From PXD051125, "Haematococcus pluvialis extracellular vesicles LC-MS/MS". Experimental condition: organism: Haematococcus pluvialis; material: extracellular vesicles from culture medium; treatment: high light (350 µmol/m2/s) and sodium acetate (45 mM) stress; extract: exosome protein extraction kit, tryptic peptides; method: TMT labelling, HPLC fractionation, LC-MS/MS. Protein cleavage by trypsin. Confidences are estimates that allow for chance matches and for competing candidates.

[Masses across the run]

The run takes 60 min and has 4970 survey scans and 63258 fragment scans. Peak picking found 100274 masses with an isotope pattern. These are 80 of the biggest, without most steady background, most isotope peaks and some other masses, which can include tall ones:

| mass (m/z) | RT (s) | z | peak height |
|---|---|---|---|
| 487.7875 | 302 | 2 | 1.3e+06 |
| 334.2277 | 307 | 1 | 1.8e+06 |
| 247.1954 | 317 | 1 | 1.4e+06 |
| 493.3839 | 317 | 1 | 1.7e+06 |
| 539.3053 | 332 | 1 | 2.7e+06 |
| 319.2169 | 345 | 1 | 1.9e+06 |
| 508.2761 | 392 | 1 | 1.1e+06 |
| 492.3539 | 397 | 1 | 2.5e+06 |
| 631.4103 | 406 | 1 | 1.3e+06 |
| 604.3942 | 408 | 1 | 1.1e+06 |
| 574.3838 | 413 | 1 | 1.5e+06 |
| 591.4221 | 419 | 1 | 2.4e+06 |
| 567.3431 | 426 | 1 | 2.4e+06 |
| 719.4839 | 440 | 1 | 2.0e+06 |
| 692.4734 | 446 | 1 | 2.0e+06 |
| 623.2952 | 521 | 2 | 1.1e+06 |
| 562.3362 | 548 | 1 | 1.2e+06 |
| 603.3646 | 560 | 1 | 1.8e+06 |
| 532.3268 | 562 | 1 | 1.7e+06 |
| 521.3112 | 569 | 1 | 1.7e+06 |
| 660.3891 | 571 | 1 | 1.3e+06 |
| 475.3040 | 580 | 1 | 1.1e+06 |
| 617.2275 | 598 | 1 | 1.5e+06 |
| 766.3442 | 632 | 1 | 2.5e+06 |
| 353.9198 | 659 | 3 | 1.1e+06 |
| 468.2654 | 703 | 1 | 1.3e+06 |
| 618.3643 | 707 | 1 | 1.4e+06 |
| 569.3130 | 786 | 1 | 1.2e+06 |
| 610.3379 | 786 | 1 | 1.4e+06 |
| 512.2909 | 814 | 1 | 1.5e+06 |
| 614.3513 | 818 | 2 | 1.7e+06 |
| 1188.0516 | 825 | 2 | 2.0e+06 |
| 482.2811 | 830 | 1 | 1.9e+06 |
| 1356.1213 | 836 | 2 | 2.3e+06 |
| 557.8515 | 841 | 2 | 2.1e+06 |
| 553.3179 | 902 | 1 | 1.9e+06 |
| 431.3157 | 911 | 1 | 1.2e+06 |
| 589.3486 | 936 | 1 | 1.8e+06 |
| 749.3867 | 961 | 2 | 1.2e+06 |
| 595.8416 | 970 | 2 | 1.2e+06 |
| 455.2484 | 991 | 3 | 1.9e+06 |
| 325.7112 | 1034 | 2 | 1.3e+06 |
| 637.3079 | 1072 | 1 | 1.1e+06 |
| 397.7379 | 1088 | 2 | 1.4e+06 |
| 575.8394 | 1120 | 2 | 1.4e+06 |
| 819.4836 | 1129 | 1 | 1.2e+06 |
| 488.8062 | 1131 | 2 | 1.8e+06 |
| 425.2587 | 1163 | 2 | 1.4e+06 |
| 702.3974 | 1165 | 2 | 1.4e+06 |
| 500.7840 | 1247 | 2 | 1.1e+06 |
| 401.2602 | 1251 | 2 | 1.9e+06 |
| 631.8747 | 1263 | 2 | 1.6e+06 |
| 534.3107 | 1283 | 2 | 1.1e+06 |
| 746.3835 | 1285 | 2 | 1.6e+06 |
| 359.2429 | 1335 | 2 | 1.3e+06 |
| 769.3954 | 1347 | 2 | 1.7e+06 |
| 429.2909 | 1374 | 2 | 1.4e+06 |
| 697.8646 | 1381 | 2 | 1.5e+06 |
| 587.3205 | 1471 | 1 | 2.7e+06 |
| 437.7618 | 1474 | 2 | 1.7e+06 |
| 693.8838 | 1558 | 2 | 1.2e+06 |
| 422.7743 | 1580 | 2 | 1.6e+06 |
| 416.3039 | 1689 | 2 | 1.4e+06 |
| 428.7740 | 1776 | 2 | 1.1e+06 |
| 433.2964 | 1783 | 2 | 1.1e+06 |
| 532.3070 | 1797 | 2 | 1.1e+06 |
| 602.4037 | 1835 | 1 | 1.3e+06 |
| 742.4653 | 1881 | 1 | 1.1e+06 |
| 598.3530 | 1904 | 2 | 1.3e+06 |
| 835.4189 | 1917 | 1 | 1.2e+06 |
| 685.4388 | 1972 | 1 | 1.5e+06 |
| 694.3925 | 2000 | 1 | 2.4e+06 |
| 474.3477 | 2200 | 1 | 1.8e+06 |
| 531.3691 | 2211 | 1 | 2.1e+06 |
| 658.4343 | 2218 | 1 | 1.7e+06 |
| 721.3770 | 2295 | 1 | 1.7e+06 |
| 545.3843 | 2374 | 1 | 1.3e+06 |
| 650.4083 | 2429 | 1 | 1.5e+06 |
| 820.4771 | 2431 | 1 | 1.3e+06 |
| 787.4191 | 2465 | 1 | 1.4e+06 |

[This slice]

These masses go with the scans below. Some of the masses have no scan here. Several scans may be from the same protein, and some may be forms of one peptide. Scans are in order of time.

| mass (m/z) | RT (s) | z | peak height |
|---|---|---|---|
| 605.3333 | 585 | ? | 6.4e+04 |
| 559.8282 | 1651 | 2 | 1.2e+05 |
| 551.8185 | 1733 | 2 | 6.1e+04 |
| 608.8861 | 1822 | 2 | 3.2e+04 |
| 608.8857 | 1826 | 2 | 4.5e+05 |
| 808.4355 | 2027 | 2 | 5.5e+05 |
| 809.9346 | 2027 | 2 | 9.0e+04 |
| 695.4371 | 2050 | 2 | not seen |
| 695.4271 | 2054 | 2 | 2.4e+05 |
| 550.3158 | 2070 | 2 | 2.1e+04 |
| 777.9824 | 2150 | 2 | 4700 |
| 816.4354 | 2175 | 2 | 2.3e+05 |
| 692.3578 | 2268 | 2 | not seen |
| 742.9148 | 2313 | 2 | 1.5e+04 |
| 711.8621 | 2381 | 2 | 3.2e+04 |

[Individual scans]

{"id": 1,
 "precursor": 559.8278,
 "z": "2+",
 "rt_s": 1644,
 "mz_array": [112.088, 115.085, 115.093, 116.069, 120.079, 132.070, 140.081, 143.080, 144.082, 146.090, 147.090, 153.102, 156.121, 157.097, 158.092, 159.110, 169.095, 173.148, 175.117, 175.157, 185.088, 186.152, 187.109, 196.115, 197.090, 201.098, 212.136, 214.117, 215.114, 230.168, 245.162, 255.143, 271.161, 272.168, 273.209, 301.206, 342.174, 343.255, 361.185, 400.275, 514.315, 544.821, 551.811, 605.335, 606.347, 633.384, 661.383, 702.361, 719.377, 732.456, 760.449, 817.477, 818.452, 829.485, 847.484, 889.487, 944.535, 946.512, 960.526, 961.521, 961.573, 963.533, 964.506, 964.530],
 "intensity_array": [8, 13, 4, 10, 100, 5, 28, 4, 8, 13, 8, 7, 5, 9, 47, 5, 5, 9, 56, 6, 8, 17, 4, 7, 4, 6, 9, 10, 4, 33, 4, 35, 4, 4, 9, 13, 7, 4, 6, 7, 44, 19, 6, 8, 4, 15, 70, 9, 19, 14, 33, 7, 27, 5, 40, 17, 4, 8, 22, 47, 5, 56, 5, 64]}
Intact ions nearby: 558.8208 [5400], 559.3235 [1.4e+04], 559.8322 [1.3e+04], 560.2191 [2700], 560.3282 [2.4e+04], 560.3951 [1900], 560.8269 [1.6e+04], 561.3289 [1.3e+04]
Best candidate: [TMT6plex]-AVNFVSPR - very strong, 99%
Fragment ions:
m/z 175.117: y1+
m/z 272.168: y2+
m/z 605.335: y5+
m/z 719.377: y6+
m/z 818.452: y7+
m/z 301.206: b1+
m/z 400.275: b2+
m/z 514.315: b3+
m/z 661.383: b4+
m/z 760.449: b5+
m/z 847.484: b6+
m/z 944.535: b7+
m/z 158.092: y1-NH3+
m/z 255.143: y2-NH3+
m/z 342.174: y3-NH3+
m/z 702.361: y6-NH3+
m/z 829.485: b6-H2O+
m/z 273.209: a1+
m/z 633.384: a4+
m/z 732.456: a5+
m/z 159.110: VS-CO internal
m/z 169.095: VS-H2O internal
m/z 187.109: VS internal
m/z 214.117: VN internal
m/z 361.185: VNF internal
m/z 120.079: F immonium
m/z 230.168: cleaved tag

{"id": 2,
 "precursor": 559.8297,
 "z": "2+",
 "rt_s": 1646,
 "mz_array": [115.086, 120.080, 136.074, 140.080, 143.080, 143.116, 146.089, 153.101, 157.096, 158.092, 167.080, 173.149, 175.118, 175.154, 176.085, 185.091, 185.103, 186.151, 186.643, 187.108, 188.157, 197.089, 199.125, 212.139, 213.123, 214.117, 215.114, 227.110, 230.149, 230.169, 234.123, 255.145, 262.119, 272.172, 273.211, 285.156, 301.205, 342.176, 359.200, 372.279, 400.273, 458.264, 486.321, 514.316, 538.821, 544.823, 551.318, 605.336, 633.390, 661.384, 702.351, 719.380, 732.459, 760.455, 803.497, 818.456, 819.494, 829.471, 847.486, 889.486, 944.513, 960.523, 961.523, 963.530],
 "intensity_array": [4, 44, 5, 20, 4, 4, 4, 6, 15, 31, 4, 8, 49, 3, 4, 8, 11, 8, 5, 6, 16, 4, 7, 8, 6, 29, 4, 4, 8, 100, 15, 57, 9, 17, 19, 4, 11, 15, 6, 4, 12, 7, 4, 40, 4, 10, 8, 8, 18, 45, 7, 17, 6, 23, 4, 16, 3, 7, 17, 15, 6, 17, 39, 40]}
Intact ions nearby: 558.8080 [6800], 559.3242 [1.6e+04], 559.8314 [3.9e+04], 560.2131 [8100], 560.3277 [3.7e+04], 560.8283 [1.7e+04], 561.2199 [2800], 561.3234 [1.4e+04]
Same precursor as scan 1 and at about the same time. The peaks in common include scan 1's b4+, b5+, b6+, y1+, y2+, y5+, y6+ and y7+.
Best candidate: [TMT6plex]-AVNFVSPR - very strong, 99%
Fragment ions:
m/z 175.118: y1+
m/z 272.172: y2+
m/z 359.200: y3+
m/z 458.264: y4+
m/z 605.336: y5+
m/z 719.380: y6+
m/z 818.456: y7+
m/z 301.205: b1+
m/z 400.273: b2+
m/z 514.316: b3+
m/z 661.384: b4+
m/z 760.455: b5+
m/z 847.486: b6+
m/z 158.092: y1-NH3+
m/z 255.145: y2-NH3+
m/z 342.176: y3-NH3+
m/z 702.351: y6-NH3+
m/z 829.471: b6-H2O+
m/z 273.211: a1+
m/z 372.279: a2+
m/z 486.321: a3+
m/z 633.390: a4+
m/z 732.459: a5+
m/z 819.494: a6+
m/z 551.318: prec-NH3++
m/z 157.096: SP-CO internal
m/z 167.080: SP-H2O internal
m/z 185.091: SP internal
m/z 187.108: VS internal
m/z 214.117: VN internal
m/z 234.123: NF-CO internal
m/z 262.119: NF internal
m/z 120.080: F immonium
m/z 230.169: cleaved tag

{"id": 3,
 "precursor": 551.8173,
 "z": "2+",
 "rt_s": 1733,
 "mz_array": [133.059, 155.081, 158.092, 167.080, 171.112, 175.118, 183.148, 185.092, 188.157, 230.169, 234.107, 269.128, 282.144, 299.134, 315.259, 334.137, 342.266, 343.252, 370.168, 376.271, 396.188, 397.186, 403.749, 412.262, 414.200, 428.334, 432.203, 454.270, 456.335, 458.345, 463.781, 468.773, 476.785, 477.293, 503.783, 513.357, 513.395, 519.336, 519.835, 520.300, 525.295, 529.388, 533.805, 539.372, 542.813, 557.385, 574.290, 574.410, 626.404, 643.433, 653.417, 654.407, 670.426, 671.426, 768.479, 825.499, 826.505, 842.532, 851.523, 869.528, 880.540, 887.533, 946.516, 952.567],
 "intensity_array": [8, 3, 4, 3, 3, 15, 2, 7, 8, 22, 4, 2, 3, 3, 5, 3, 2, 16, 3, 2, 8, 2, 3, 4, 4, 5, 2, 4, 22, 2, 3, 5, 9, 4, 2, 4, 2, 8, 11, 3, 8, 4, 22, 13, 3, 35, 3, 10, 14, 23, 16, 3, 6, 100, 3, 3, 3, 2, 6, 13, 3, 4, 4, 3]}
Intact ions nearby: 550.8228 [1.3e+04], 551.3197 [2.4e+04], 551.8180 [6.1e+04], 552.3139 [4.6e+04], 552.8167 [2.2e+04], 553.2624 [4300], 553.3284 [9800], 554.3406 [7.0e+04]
Best candidate: [TMT6plex]-IITNPTTN - very strong, 99%
Fragment ions:
m/z 133.059: y1+
m/z 234.107: y2+
m/z 432.203: y4+
m/z 343.252: b1+
m/z 456.335: b2+
m/z 557.385: b3+
m/z 671.426: b4+
m/z 768.479: b5+
m/z 869.528: b6+
m/z 414.200: y4-H2O+
m/z 539.372: b3-H2O+
m/z 653.417: b4-H2O+
m/z 654.407: b4-NH3+
m/z 851.523: b6-H2O+
m/z 952.567: b7-H2O+
m/z 315.259: a1+
m/z 529.388: a3+
m/z 643.433: a4+
m/z 542.813: prec-H2O++
m/z 230.169: cleaved tag

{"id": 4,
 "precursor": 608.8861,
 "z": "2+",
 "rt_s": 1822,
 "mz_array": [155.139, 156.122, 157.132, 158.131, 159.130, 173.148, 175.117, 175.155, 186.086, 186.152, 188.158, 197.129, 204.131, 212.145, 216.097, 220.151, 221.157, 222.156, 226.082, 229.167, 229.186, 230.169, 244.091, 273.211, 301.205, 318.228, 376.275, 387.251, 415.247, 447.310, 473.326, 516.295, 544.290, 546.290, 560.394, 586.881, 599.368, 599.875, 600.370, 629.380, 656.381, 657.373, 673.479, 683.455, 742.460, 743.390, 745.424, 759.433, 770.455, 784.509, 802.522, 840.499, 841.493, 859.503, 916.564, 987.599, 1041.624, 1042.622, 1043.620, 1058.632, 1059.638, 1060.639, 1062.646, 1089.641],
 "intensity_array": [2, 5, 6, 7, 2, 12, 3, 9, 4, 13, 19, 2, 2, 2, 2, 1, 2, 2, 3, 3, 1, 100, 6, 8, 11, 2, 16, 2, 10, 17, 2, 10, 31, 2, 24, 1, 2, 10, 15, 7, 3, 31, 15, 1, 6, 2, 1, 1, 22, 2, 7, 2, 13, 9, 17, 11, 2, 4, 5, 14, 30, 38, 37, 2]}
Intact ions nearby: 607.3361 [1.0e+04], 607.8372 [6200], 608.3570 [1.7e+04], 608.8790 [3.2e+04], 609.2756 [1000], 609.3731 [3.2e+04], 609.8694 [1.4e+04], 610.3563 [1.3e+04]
Best candidate: [TMT6plex]-ADQLLAK[TMT6plex] - strong, 85%
Fragment ions:
m/z 376.275: y1+
m/z 447.310: y2+
m/z 560.394: y3+
m/z 673.479: y4+
m/z 916.564: y6+
m/z 301.205: b1+
m/z 544.290: b3+
m/z 657.373: b4+
m/z 770.455: b5+
m/z 841.493: b6+
m/z 784.509: y5-NH3+
m/z 273.211: a1+
m/z 516.295: a3+
m/z 629.380: a4+
m/z 742.460: a5+
m/z 599.875: prec-H2O++
m/z 600.370: prec-NH3++
m/z 230.169: cleaved tag

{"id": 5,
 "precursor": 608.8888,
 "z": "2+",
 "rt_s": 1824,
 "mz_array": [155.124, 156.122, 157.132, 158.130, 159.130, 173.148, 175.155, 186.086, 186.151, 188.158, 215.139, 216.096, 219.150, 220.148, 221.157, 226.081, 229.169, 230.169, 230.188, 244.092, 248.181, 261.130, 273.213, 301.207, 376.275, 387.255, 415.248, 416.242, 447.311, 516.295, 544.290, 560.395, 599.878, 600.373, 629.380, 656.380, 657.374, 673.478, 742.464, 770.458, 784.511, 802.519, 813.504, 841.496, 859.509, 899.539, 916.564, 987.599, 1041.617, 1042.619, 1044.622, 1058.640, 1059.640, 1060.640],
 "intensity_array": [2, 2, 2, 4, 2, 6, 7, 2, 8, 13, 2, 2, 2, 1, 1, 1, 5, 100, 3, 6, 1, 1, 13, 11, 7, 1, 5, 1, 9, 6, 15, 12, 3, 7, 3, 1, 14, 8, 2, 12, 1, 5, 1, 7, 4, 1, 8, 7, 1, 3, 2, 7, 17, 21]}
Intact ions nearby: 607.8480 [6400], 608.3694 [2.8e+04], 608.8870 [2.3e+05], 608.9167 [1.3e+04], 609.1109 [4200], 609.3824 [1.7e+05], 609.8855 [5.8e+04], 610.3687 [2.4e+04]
Same precursor as scan 4 and at about the same time. Shared peaks include scan 4's b4+, b5+, b6+, y1+, y2+, y3+, y4+ and y6+.
Best candidate: [TMT6plex]-ADQLLAK[TMT6plex] - very strong, 99%
Fragment ions:
m/z 376.275: y1+
m/z 447.311: y2+
m/z 560.395: y3+
m/z 673.478: y4+
m/z 916.564: y6+
m/z 301.207: b1+
m/z 544.290: b3+
m/z 657.374: b4+
m/z 770.458: b5+
m/z 841.496: b6+
m/z 784.511: y5-NH3+
m/z 899.539: y6-NH3+
m/z 273.213: a1+
m/z 516.295: a3+
m/z 629.380: a4+
m/z 742.464: a5+
m/z 813.504: a6+
m/z 599.878: prec-H2O++
m/z 600.373: prec-NH3++
m/z 230.169: cleaved tag

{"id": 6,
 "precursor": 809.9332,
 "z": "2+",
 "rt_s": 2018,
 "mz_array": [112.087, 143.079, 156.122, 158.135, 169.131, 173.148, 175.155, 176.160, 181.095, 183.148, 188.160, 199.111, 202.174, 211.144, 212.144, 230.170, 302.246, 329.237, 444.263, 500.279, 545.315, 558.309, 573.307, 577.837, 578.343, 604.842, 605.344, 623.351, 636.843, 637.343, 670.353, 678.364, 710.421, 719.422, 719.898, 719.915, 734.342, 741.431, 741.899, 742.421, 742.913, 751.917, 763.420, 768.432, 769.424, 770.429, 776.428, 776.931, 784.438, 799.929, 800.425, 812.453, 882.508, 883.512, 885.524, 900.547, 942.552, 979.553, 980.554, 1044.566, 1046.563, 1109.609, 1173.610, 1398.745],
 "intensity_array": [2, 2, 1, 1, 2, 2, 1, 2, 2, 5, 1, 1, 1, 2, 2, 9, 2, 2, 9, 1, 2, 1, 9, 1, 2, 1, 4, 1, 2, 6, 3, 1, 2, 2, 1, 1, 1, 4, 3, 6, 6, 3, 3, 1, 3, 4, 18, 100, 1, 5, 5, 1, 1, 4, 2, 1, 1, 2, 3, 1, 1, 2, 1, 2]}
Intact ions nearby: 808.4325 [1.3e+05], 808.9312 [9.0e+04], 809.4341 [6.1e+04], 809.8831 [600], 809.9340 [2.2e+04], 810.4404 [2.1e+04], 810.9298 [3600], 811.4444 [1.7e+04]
Best candidate: [TMT6plex]-VDEPVLSM[Oxidation]RPLD via the M+3 peak - very strong, 99%
Fragment ions:
m/z 500.279: y4+
m/z 734.342: y6+
m/z 329.237: b1+
m/z 444.263: b2+
m/z 573.307: b3+
m/z 670.353: b4+
m/z 769.424: b5+
m/z 882.508: b6+
m/z 636.843: b9++
m/z 741.899: b11++
m/z 979.553: y9-CH4SO+
m/z 545.315: a3+
m/z 741.431: a5+
m/z 776.428: prec-CH4SO++
m/z 112.087: R-NH3 immonium
m/z 230.170: cleaved tag
m/z 637.343: b9++ iso1
m/z 770.429: b5+ iso1
m/z 776.931: prec-CH4SO++ iso1
m/z 883.512: b6+ iso1
m/z 980.554: y9-CH4SO+ iso1

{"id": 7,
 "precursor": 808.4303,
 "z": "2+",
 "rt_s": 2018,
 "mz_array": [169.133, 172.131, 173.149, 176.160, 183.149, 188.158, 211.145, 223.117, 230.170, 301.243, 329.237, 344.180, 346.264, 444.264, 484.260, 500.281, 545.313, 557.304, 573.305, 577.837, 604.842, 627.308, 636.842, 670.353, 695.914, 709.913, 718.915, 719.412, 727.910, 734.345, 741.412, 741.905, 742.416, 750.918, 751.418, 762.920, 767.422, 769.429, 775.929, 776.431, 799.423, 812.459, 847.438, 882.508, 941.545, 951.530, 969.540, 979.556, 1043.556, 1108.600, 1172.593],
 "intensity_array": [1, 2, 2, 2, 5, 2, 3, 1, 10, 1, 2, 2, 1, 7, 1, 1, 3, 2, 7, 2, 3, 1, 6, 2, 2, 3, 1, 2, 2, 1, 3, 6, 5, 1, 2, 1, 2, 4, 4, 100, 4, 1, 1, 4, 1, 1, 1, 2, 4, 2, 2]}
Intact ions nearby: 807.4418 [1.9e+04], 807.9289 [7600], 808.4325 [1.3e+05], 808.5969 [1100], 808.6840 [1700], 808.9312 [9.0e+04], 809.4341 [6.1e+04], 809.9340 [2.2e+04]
Best candidate: [TMT6plex]-VDEPVLSM[Oxidation]RPLD - very strong, 99%
Fragment ions:
m/z 344.180: y3+
m/z 500.281: y4+
m/z 734.345: y6+
m/z 847.438: y7+
m/z 1043.556: y9+
m/z 1172.593: y10+
m/z 329.237: b1+
m/z 444.264: b2+
m/z 573.305: b3+
m/z 670.353: b4+
m/z 769.429: b5+
m/z 882.508: b6+
m/z 969.540: b7+
m/z 636.842: b9++
m/z 741.905: b11++
m/z 979.556: y9-CH4SO+
m/z 1108.600: y10-CH4SO+
m/z 751.418: b5-H2O+
m/z 951.530: b7-H2O+
m/z 301.243: a1+
m/z 545.313: a3+
m/z 941.545: a7+
m/z 776.431: prec-CH4SO++
m/z 799.423: prec-H2O++
m/z 230.170: cleaved tag

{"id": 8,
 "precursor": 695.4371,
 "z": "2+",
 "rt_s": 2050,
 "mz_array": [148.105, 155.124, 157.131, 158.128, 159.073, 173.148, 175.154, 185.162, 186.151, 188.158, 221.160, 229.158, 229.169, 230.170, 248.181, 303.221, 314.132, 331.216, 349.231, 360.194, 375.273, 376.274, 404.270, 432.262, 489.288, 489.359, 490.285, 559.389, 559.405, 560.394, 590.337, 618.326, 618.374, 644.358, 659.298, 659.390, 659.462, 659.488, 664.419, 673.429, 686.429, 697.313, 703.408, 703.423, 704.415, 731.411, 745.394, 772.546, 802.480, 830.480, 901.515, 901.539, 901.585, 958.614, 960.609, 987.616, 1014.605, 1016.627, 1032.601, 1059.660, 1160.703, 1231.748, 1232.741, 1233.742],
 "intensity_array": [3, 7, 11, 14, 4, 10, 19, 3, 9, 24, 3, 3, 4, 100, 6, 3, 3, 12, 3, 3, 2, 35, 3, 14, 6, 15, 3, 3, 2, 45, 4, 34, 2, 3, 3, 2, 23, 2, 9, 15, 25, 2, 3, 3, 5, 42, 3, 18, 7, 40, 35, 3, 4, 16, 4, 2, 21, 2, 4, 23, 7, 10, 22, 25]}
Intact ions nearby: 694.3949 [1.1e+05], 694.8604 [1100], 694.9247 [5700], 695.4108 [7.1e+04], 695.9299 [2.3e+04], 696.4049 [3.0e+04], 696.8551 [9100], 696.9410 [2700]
Best candidate: [TMT6plex]-TTGELVAIK[TMT6plex] - very strong, 99%
Fragment ions:
m/z 376.274: y1+
m/z 489.359: y2+
m/z 560.394: y3+
m/z 659.462: y4+
m/z 772.546: y5+
m/z 901.585: y6+
m/z 958.614: y7+
m/z 1059.660: y8+
m/z 331.216: b1+
m/z 432.262: b2+
m/z 489.288: b3+
m/z 618.326: b4+
m/z 731.411: b5+
m/z 830.480: b6+
m/z 901.515: b7+
m/z 1014.605: b8+
m/z 303.221: a1+
m/z 404.270: a2+
m/z 802.480: a6+
m/z 686.429: prec-H2O++
m/z 230.170: cleaved tag

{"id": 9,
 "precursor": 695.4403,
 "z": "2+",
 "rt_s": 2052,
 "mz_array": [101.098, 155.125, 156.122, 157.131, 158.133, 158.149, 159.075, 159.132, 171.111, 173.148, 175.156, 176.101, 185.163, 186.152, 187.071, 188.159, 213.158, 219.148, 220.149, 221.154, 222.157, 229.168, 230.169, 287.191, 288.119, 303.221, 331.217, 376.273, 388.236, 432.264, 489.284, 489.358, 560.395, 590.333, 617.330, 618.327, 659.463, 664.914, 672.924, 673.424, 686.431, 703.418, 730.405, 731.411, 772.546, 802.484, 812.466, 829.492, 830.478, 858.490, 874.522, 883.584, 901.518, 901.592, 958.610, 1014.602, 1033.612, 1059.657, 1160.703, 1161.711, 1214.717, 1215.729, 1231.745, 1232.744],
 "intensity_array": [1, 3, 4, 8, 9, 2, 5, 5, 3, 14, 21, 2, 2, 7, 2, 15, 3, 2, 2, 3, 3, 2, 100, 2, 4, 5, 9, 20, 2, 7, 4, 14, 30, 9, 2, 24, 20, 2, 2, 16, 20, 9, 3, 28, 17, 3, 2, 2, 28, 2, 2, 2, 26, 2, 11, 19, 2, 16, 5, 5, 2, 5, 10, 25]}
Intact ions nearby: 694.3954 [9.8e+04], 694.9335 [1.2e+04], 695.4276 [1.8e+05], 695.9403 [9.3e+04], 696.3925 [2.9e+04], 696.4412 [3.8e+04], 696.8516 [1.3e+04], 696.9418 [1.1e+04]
Same precursor as scan 8 and at about the same time. Shared peaks include that scan's y1+, y2+, y3+, y4+, y5+, y6+, y7+ and y8+.
Best candidate: [TMT6plex]-TTGELVAIK[TMT6plex] - very strong, 99%
Fragment ions:
m/z 376.273: y1+
m/z 489.358: y2+
m/z 560.395: y3+
m/z 659.463: y4+
m/z 772.546: y5+
m/z 901.592: y6+
m/z 958.610: y7+
m/z 1059.657: y8+
m/z 331.217: b1+
m/z 432.264: b2+
m/z 489.284: b3+
m/z 618.327: b4+
m/z 731.411: b5+
m/z 830.478: b6+
m/z 901.518: b7+
m/z 1014.602: b8+
m/z 883.584: y6-H2O+
m/z 812.466: b6-H2O+
m/z 303.221: a1+
m/z 590.333: a4+
m/z 703.418: a5+
m/z 802.484: a6+
m/z 686.431: prec-H2O++
m/z 159.075: TG internal
m/z 171.111: VA internal
m/z 185.163: LV-CO internal
m/z 187.071: GE internal
m/z 213.158: LV internal
m/z 288.119: TGE internal
m/z 230.169: cleaved tag

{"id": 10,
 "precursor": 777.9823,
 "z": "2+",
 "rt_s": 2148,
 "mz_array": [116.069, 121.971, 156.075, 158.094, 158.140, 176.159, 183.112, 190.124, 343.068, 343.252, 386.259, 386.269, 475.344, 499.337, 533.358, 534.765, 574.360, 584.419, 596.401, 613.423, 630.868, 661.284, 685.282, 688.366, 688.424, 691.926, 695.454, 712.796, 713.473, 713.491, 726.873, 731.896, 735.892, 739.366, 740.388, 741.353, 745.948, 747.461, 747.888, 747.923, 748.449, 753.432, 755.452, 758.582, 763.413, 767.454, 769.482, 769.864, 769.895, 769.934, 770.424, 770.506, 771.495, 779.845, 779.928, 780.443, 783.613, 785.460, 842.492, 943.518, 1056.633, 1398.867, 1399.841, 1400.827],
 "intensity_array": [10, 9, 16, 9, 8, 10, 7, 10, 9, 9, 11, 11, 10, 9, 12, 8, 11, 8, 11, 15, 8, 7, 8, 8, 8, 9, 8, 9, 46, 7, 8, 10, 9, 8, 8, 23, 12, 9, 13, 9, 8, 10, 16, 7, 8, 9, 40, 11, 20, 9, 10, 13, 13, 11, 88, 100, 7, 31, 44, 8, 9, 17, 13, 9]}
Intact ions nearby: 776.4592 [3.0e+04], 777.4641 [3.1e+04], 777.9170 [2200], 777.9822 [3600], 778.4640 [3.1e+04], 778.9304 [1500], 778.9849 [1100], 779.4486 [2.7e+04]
Best candidate: [TMT6plex]-GVLLTGPPGTGK[TMT6plex] - strong, 90%
Fragment ions:
m/z 688.424: y5+
m/z 785.460: y6+
m/z 842.492: y7+
m/z 1056.633: y9+
m/z 386.259: b2+
m/z 499.337: b3+
m/z 713.473: b5+
m/z 770.506: b6+
m/z 767.454: y6-H2O+
m/z 695.454: b5-H2O+
m/z 769.482: prec-NH3++

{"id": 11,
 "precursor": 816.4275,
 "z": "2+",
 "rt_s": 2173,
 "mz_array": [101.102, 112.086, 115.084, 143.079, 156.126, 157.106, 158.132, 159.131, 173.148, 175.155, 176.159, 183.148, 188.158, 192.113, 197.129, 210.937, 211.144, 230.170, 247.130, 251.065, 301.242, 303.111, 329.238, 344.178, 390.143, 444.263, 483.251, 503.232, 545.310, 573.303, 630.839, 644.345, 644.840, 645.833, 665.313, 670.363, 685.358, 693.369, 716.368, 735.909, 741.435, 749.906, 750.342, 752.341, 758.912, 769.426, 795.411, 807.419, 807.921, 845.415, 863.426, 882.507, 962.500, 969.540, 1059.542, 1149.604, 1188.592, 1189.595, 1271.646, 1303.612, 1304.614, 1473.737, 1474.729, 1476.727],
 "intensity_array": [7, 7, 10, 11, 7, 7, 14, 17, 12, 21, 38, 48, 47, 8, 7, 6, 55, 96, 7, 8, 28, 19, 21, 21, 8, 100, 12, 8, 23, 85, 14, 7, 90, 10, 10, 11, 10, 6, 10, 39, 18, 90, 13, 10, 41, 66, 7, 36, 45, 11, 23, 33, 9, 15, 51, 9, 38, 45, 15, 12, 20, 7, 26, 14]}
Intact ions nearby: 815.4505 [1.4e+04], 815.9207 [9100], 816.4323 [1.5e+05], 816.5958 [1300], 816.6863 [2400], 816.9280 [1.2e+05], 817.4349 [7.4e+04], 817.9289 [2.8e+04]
Against scan 7, this peptide measures about 15.99 Da heavier. The peaks in common include scan 7's b1+, b2+, b3+, b4+, b5+, b6+, b7+ and y3+. Moved by the same mass, divided by the ion's charge: scan 7's b9++ to 644.840, b11++ to 749.906, y6+ to 750.342, y7+ to 863.426, y9+ to 1059.542.
Best candidate: [TMT6plex]-VDEPVLSM[Dioxidation]RPLD - strong, 90%
Fragment ions:
m/z 247.130: y2+
m/z 344.178: y3+
m/z 750.342: y6+
m/z 863.426: y7+
m/z 962.500: y8+
m/z 1059.542: y9+
m/z 1188.592: y10+
m/z 1303.612: y11+
m/z 329.238: b1+
m/z 444.263: b2+
m/z 573.303: b3+
m/z 670.363: b4+
m/z 769.426: b5+
m/z 882.507: b6+
m/z 969.540: b7+
m/z 644.840: b9++
m/z 693.369: b10++
m/z 749.906: b11++
m/z 483.251: y4-NH3+
m/z 845.415: y7-H2O+
m/z 1271.646: b9-NH3+
m/z 301.242: a1+
m/z 545.310: a3+
m/z 741.435: a5+
m/z 807.419: prec-H2O++
m/z 807.921: prec-NH3++
m/z 183.148: PL-CO internal
m/z 197.129: PV internal
m/z 211.144: PL internal
m/z 716.368: PVLSM[Dioxidation]R internal
m/z 112.086: R-NH3 immonium
m/z 230.170: cleaved tag
m/z 1189.595: y10+ iso1

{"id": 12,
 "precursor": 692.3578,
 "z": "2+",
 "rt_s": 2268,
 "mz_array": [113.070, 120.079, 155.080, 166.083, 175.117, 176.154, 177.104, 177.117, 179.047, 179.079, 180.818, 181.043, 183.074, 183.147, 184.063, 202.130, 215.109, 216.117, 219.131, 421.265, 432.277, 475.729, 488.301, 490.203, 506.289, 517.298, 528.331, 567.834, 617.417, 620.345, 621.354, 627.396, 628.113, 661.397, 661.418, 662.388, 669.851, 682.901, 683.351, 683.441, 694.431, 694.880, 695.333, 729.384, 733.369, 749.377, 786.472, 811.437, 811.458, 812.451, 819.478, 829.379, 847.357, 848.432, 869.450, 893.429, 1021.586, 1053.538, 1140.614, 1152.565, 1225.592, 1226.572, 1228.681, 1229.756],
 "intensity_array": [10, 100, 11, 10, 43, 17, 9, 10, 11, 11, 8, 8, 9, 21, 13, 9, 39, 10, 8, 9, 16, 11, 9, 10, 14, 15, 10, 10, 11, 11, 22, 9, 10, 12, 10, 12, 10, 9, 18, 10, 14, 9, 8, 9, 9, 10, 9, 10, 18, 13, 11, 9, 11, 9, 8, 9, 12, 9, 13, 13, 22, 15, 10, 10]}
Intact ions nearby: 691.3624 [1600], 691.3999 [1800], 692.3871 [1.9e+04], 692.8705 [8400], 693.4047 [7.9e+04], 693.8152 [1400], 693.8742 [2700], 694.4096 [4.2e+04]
Best candidate: [TMT6plex]-FEEEGFALGR - very weak, 35%
Fragment ions:
m/z 175.117: y1+
m/z 620.345: y6+
m/z 506.289: b2+
m/z 1152.565: b8+
m/z 683.351: prec-H2O++
m/z 120.079: F immonium

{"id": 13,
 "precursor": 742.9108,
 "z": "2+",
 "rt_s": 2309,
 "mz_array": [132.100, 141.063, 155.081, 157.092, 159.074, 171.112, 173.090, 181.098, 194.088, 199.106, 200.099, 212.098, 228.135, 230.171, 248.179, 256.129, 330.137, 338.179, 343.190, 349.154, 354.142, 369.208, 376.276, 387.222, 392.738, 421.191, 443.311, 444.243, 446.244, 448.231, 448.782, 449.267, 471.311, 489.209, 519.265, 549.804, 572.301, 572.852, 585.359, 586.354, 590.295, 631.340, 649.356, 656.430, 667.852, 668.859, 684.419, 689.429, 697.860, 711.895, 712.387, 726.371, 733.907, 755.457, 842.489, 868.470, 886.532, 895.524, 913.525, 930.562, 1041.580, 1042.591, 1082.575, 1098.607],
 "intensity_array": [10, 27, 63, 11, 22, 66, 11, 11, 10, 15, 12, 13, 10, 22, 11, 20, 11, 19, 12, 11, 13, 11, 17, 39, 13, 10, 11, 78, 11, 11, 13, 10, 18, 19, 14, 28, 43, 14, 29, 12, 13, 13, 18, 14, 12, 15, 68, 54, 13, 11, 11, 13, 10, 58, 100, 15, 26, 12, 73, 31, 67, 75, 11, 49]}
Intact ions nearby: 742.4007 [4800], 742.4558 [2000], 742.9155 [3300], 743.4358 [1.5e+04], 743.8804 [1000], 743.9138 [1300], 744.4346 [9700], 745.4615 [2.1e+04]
Best candidate: [TMT6plex]-LGANVASAQGPTGL - very strong, 99%
Fragment ions:
m/z 132.100: y1+
m/z 387.222: y4+
m/z 444.243: y5+
m/z 572.301: y6+
m/z 471.311: b3+
m/z 585.359: b4+
m/z 684.419: b5+
m/z 755.457: b6+
m/z 842.489: b7+
m/z 913.525: b8+
m/z 1041.580: b9+
m/z 1098.607: b10+
m/z 171.112: y2-H2O+
m/z 369.208: y4-H2O+
m/z 895.524: b8-H2O+
m/z 443.311: a3+
m/z 656.430: a5+
m/z 733.907: prec-H2O++
m/z 155.081: GP internal
m/z 159.074: AS internal
m/z 199.106: PT internal
m/z 256.129: GPT internal
m/z 230.171: cleaved tag
m/z 1042.591: b9+ iso1

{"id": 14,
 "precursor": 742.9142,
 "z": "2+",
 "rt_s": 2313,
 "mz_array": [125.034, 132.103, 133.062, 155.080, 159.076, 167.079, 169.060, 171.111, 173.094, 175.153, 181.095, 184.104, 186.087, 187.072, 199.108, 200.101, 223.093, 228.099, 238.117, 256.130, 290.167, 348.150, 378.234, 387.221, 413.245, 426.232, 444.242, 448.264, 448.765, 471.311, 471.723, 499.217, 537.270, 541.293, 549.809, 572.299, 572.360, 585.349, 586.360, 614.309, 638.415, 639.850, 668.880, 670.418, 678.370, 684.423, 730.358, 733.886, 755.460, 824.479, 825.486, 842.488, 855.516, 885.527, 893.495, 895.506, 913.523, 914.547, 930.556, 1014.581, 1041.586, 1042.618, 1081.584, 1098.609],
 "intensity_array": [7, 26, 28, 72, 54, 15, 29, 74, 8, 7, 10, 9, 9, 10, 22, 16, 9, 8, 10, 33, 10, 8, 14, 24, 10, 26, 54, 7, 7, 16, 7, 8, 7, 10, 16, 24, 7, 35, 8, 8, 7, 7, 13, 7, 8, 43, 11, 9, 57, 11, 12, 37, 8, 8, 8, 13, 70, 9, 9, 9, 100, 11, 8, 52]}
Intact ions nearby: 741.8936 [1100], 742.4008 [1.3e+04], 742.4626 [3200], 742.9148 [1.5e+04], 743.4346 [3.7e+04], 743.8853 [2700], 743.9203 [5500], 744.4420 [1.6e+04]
Same precursor as scan 13 and at about the same time. Recurring here: that scan's b7+, b8+, b9+, b10+, y1+, y4+, y5+ and y6+.
Best candidate: [TMT6plex]-LGANVASAQGPTGL - very strong, 99%
Fragment ions:
m/z 132.103: y1+
m/z 290.167: y3+
m/z 387.221: y4+
m/z 444.242: y5+
m/z 572.299: y6+
m/z 730.358: y8+
m/z 471.311: b3+
m/z 585.349: b4+
m/z 684.423: b5+
m/z 755.460: b6+
m/z 842.488: b7+
m/z 913.523: b8+
m/z 1041.586: b9+
m/z 1098.609: b10+
m/z 171.111: y2-H2O+
m/z 426.232: y5-H2O+
m/z 824.479: b7-H2O+
m/z 895.506: b8-H2O+
m/z 1081.584: b10-NH3+
m/z 885.527: a8+
m/z 155.080: GP internal
m/z 159.076: AS internal
m/z 181.095: PT-H2O internal
m/z 186.087: AN internal
m/z 199.108: PT internal
m/z 200.101: AQ internal

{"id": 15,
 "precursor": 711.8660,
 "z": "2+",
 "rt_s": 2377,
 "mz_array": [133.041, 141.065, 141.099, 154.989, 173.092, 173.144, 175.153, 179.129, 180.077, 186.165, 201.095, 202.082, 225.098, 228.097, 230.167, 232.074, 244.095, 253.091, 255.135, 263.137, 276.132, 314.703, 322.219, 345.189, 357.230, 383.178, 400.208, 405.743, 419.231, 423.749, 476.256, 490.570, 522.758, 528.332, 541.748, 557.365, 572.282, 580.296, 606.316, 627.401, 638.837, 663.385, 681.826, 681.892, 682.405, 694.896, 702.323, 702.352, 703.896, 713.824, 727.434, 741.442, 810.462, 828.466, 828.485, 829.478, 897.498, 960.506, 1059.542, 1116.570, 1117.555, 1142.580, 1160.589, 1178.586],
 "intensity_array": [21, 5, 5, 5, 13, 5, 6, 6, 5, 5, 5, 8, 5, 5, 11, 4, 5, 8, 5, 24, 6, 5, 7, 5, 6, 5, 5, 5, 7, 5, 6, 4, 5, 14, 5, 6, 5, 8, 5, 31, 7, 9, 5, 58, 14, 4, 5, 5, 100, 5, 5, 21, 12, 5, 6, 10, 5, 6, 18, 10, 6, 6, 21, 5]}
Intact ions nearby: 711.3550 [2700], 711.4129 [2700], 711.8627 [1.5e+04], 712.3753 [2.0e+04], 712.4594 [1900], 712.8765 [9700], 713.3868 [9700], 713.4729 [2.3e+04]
Best candidate: [TMT6plex]-QIGVNSC[Carbamidomethyl]ATPF - very strong, 99%
Fragment ions:
m/z 263.137: y2+
m/z 528.332: b3+
m/z 627.401: b4+
m/z 741.442: b5+
m/z 1059.542: b8+
m/z 1160.589: b9+
m/z 810.462: b6-H2O+
m/z 1142.580: b9-H2O+

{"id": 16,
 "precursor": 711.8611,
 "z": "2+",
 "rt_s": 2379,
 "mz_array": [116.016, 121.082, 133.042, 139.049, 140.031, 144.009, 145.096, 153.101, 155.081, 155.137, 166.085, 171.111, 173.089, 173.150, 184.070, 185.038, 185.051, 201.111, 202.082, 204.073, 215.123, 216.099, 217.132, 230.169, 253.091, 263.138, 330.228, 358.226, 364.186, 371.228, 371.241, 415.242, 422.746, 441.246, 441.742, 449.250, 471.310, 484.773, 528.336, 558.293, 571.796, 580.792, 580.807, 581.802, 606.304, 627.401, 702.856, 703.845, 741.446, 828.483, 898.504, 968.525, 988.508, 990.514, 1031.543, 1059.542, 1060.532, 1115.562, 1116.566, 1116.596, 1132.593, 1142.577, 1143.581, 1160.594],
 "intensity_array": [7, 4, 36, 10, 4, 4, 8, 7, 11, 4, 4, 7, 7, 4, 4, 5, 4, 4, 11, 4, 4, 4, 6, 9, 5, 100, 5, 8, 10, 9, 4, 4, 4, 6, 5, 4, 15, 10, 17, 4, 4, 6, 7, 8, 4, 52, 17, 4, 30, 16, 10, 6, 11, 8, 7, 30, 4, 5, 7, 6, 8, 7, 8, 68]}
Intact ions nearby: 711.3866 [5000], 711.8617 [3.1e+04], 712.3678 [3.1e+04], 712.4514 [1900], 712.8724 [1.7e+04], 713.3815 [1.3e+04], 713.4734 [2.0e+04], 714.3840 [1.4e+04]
Same precursor as scan 15 and at about the same time. Shared peaks include that scan's b3+, b4+, b5+, b8+, b9+ and y2+.
Best candidate: [TMT6plex]-QIGVNSC[Carbamidomethyl]ATPF - very strong, 99%
Fragment ions:
m/z 166.085: y1+
m/z 263.138: y2+
m/z 364.186: y3+
m/z 358.226: b1+
m/z 471.310: b2+
m/z 528.336: b3+
m/z 627.401: b4+
m/z 741.446: b5+
m/z 828.483: b6+
m/z 988.508: b7+
m/z 1059.542: b8+
m/z 1160.594: b9+
m/z 1142.577: b9-H2O+
m/z 1143.581: b9-NH3+
m/z 330.228: a1+
m/z 1031.543: a8+
m/z 1132.593: a9+
m/z 702.856: prec-H2O++
m/z 171.111: IG internal
m/z 184.070: NS-H2O internal
m/z 202.082: NS internal
m/z 133.042: C(cam) immonium
m/z 230.169: cleaved tag

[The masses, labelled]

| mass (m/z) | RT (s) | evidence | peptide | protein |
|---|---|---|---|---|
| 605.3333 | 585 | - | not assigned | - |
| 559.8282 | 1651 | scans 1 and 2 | [TMT6plex]-AVNFVSPR | psbC |
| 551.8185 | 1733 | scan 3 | [TMT6plex]-IITNPTTN | psbC |
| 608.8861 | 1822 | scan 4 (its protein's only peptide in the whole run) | [TMT6plex]-ADQLLAK[TMT6plex] | TCHQD class glutathione S-transferase (A0A6A0AGQ8) (rests on one peptide) |
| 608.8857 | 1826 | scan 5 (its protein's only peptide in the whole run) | [TMT6plex]-ADQLLAK[TMT6plex] | TCHQD class glutathione S-transferase (A0A6A0AGQ8) (rests on one peptide) |
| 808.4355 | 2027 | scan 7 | [TMT6plex]-VDEPVLSM[Oxidation]RPLD | psbC |
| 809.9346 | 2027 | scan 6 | [TMT6plex]-VDEPVLSM[Oxidation]RPLD via the M+3 peak | psbC |
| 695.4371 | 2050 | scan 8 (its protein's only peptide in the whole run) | [TMT6plex]-TTGELVAIK[TMT6plex] | Sulfur stress regulator (A0A6A0AAY4) (rests on one peptide) |
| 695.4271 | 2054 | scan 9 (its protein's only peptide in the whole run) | [TMT6plex]-TTGELVAIK[TMT6plex] | Sulfur stress regulator (A0A6A0AAY4) (rests on one peptide) |
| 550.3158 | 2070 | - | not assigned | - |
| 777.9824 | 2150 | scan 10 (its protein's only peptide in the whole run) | [TMT6plex]-GVLLTGPPGTGK[TMT6plex] | AAA domain-containing protein (A0A699ZJL3) (rests on one peptide) |
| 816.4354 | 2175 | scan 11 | [TMT6plex]-VDEPVLSM[Dioxidation]RPLD | psbC |
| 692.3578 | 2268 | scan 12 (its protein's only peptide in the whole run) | [TMT6plex]-FEEEGFALGR (only a guess) | Uncharacterized protein (A0A699ZHM3), if the peptide is right (rests on one peptide) |
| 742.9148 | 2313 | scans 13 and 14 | [TMT6plex]-LGANVASAQGPTGL | psbC |
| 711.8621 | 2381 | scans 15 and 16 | [TMT6plex]-QIGVNSC[Carbamidomethyl]ATPF | Uncharacterized protein (A0A6A0A0P1) |

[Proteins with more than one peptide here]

- Scans 1, 2, 3, 6, 7, 11, 13 and 14: 4 peptides of Photosystem II CP43 reaction center protein (psbC, A0A0S2ICV5, Haematococcus lacustris). These scans cover residues 186-193, 312-325, 404-411 and 450-461 of its 461 residues.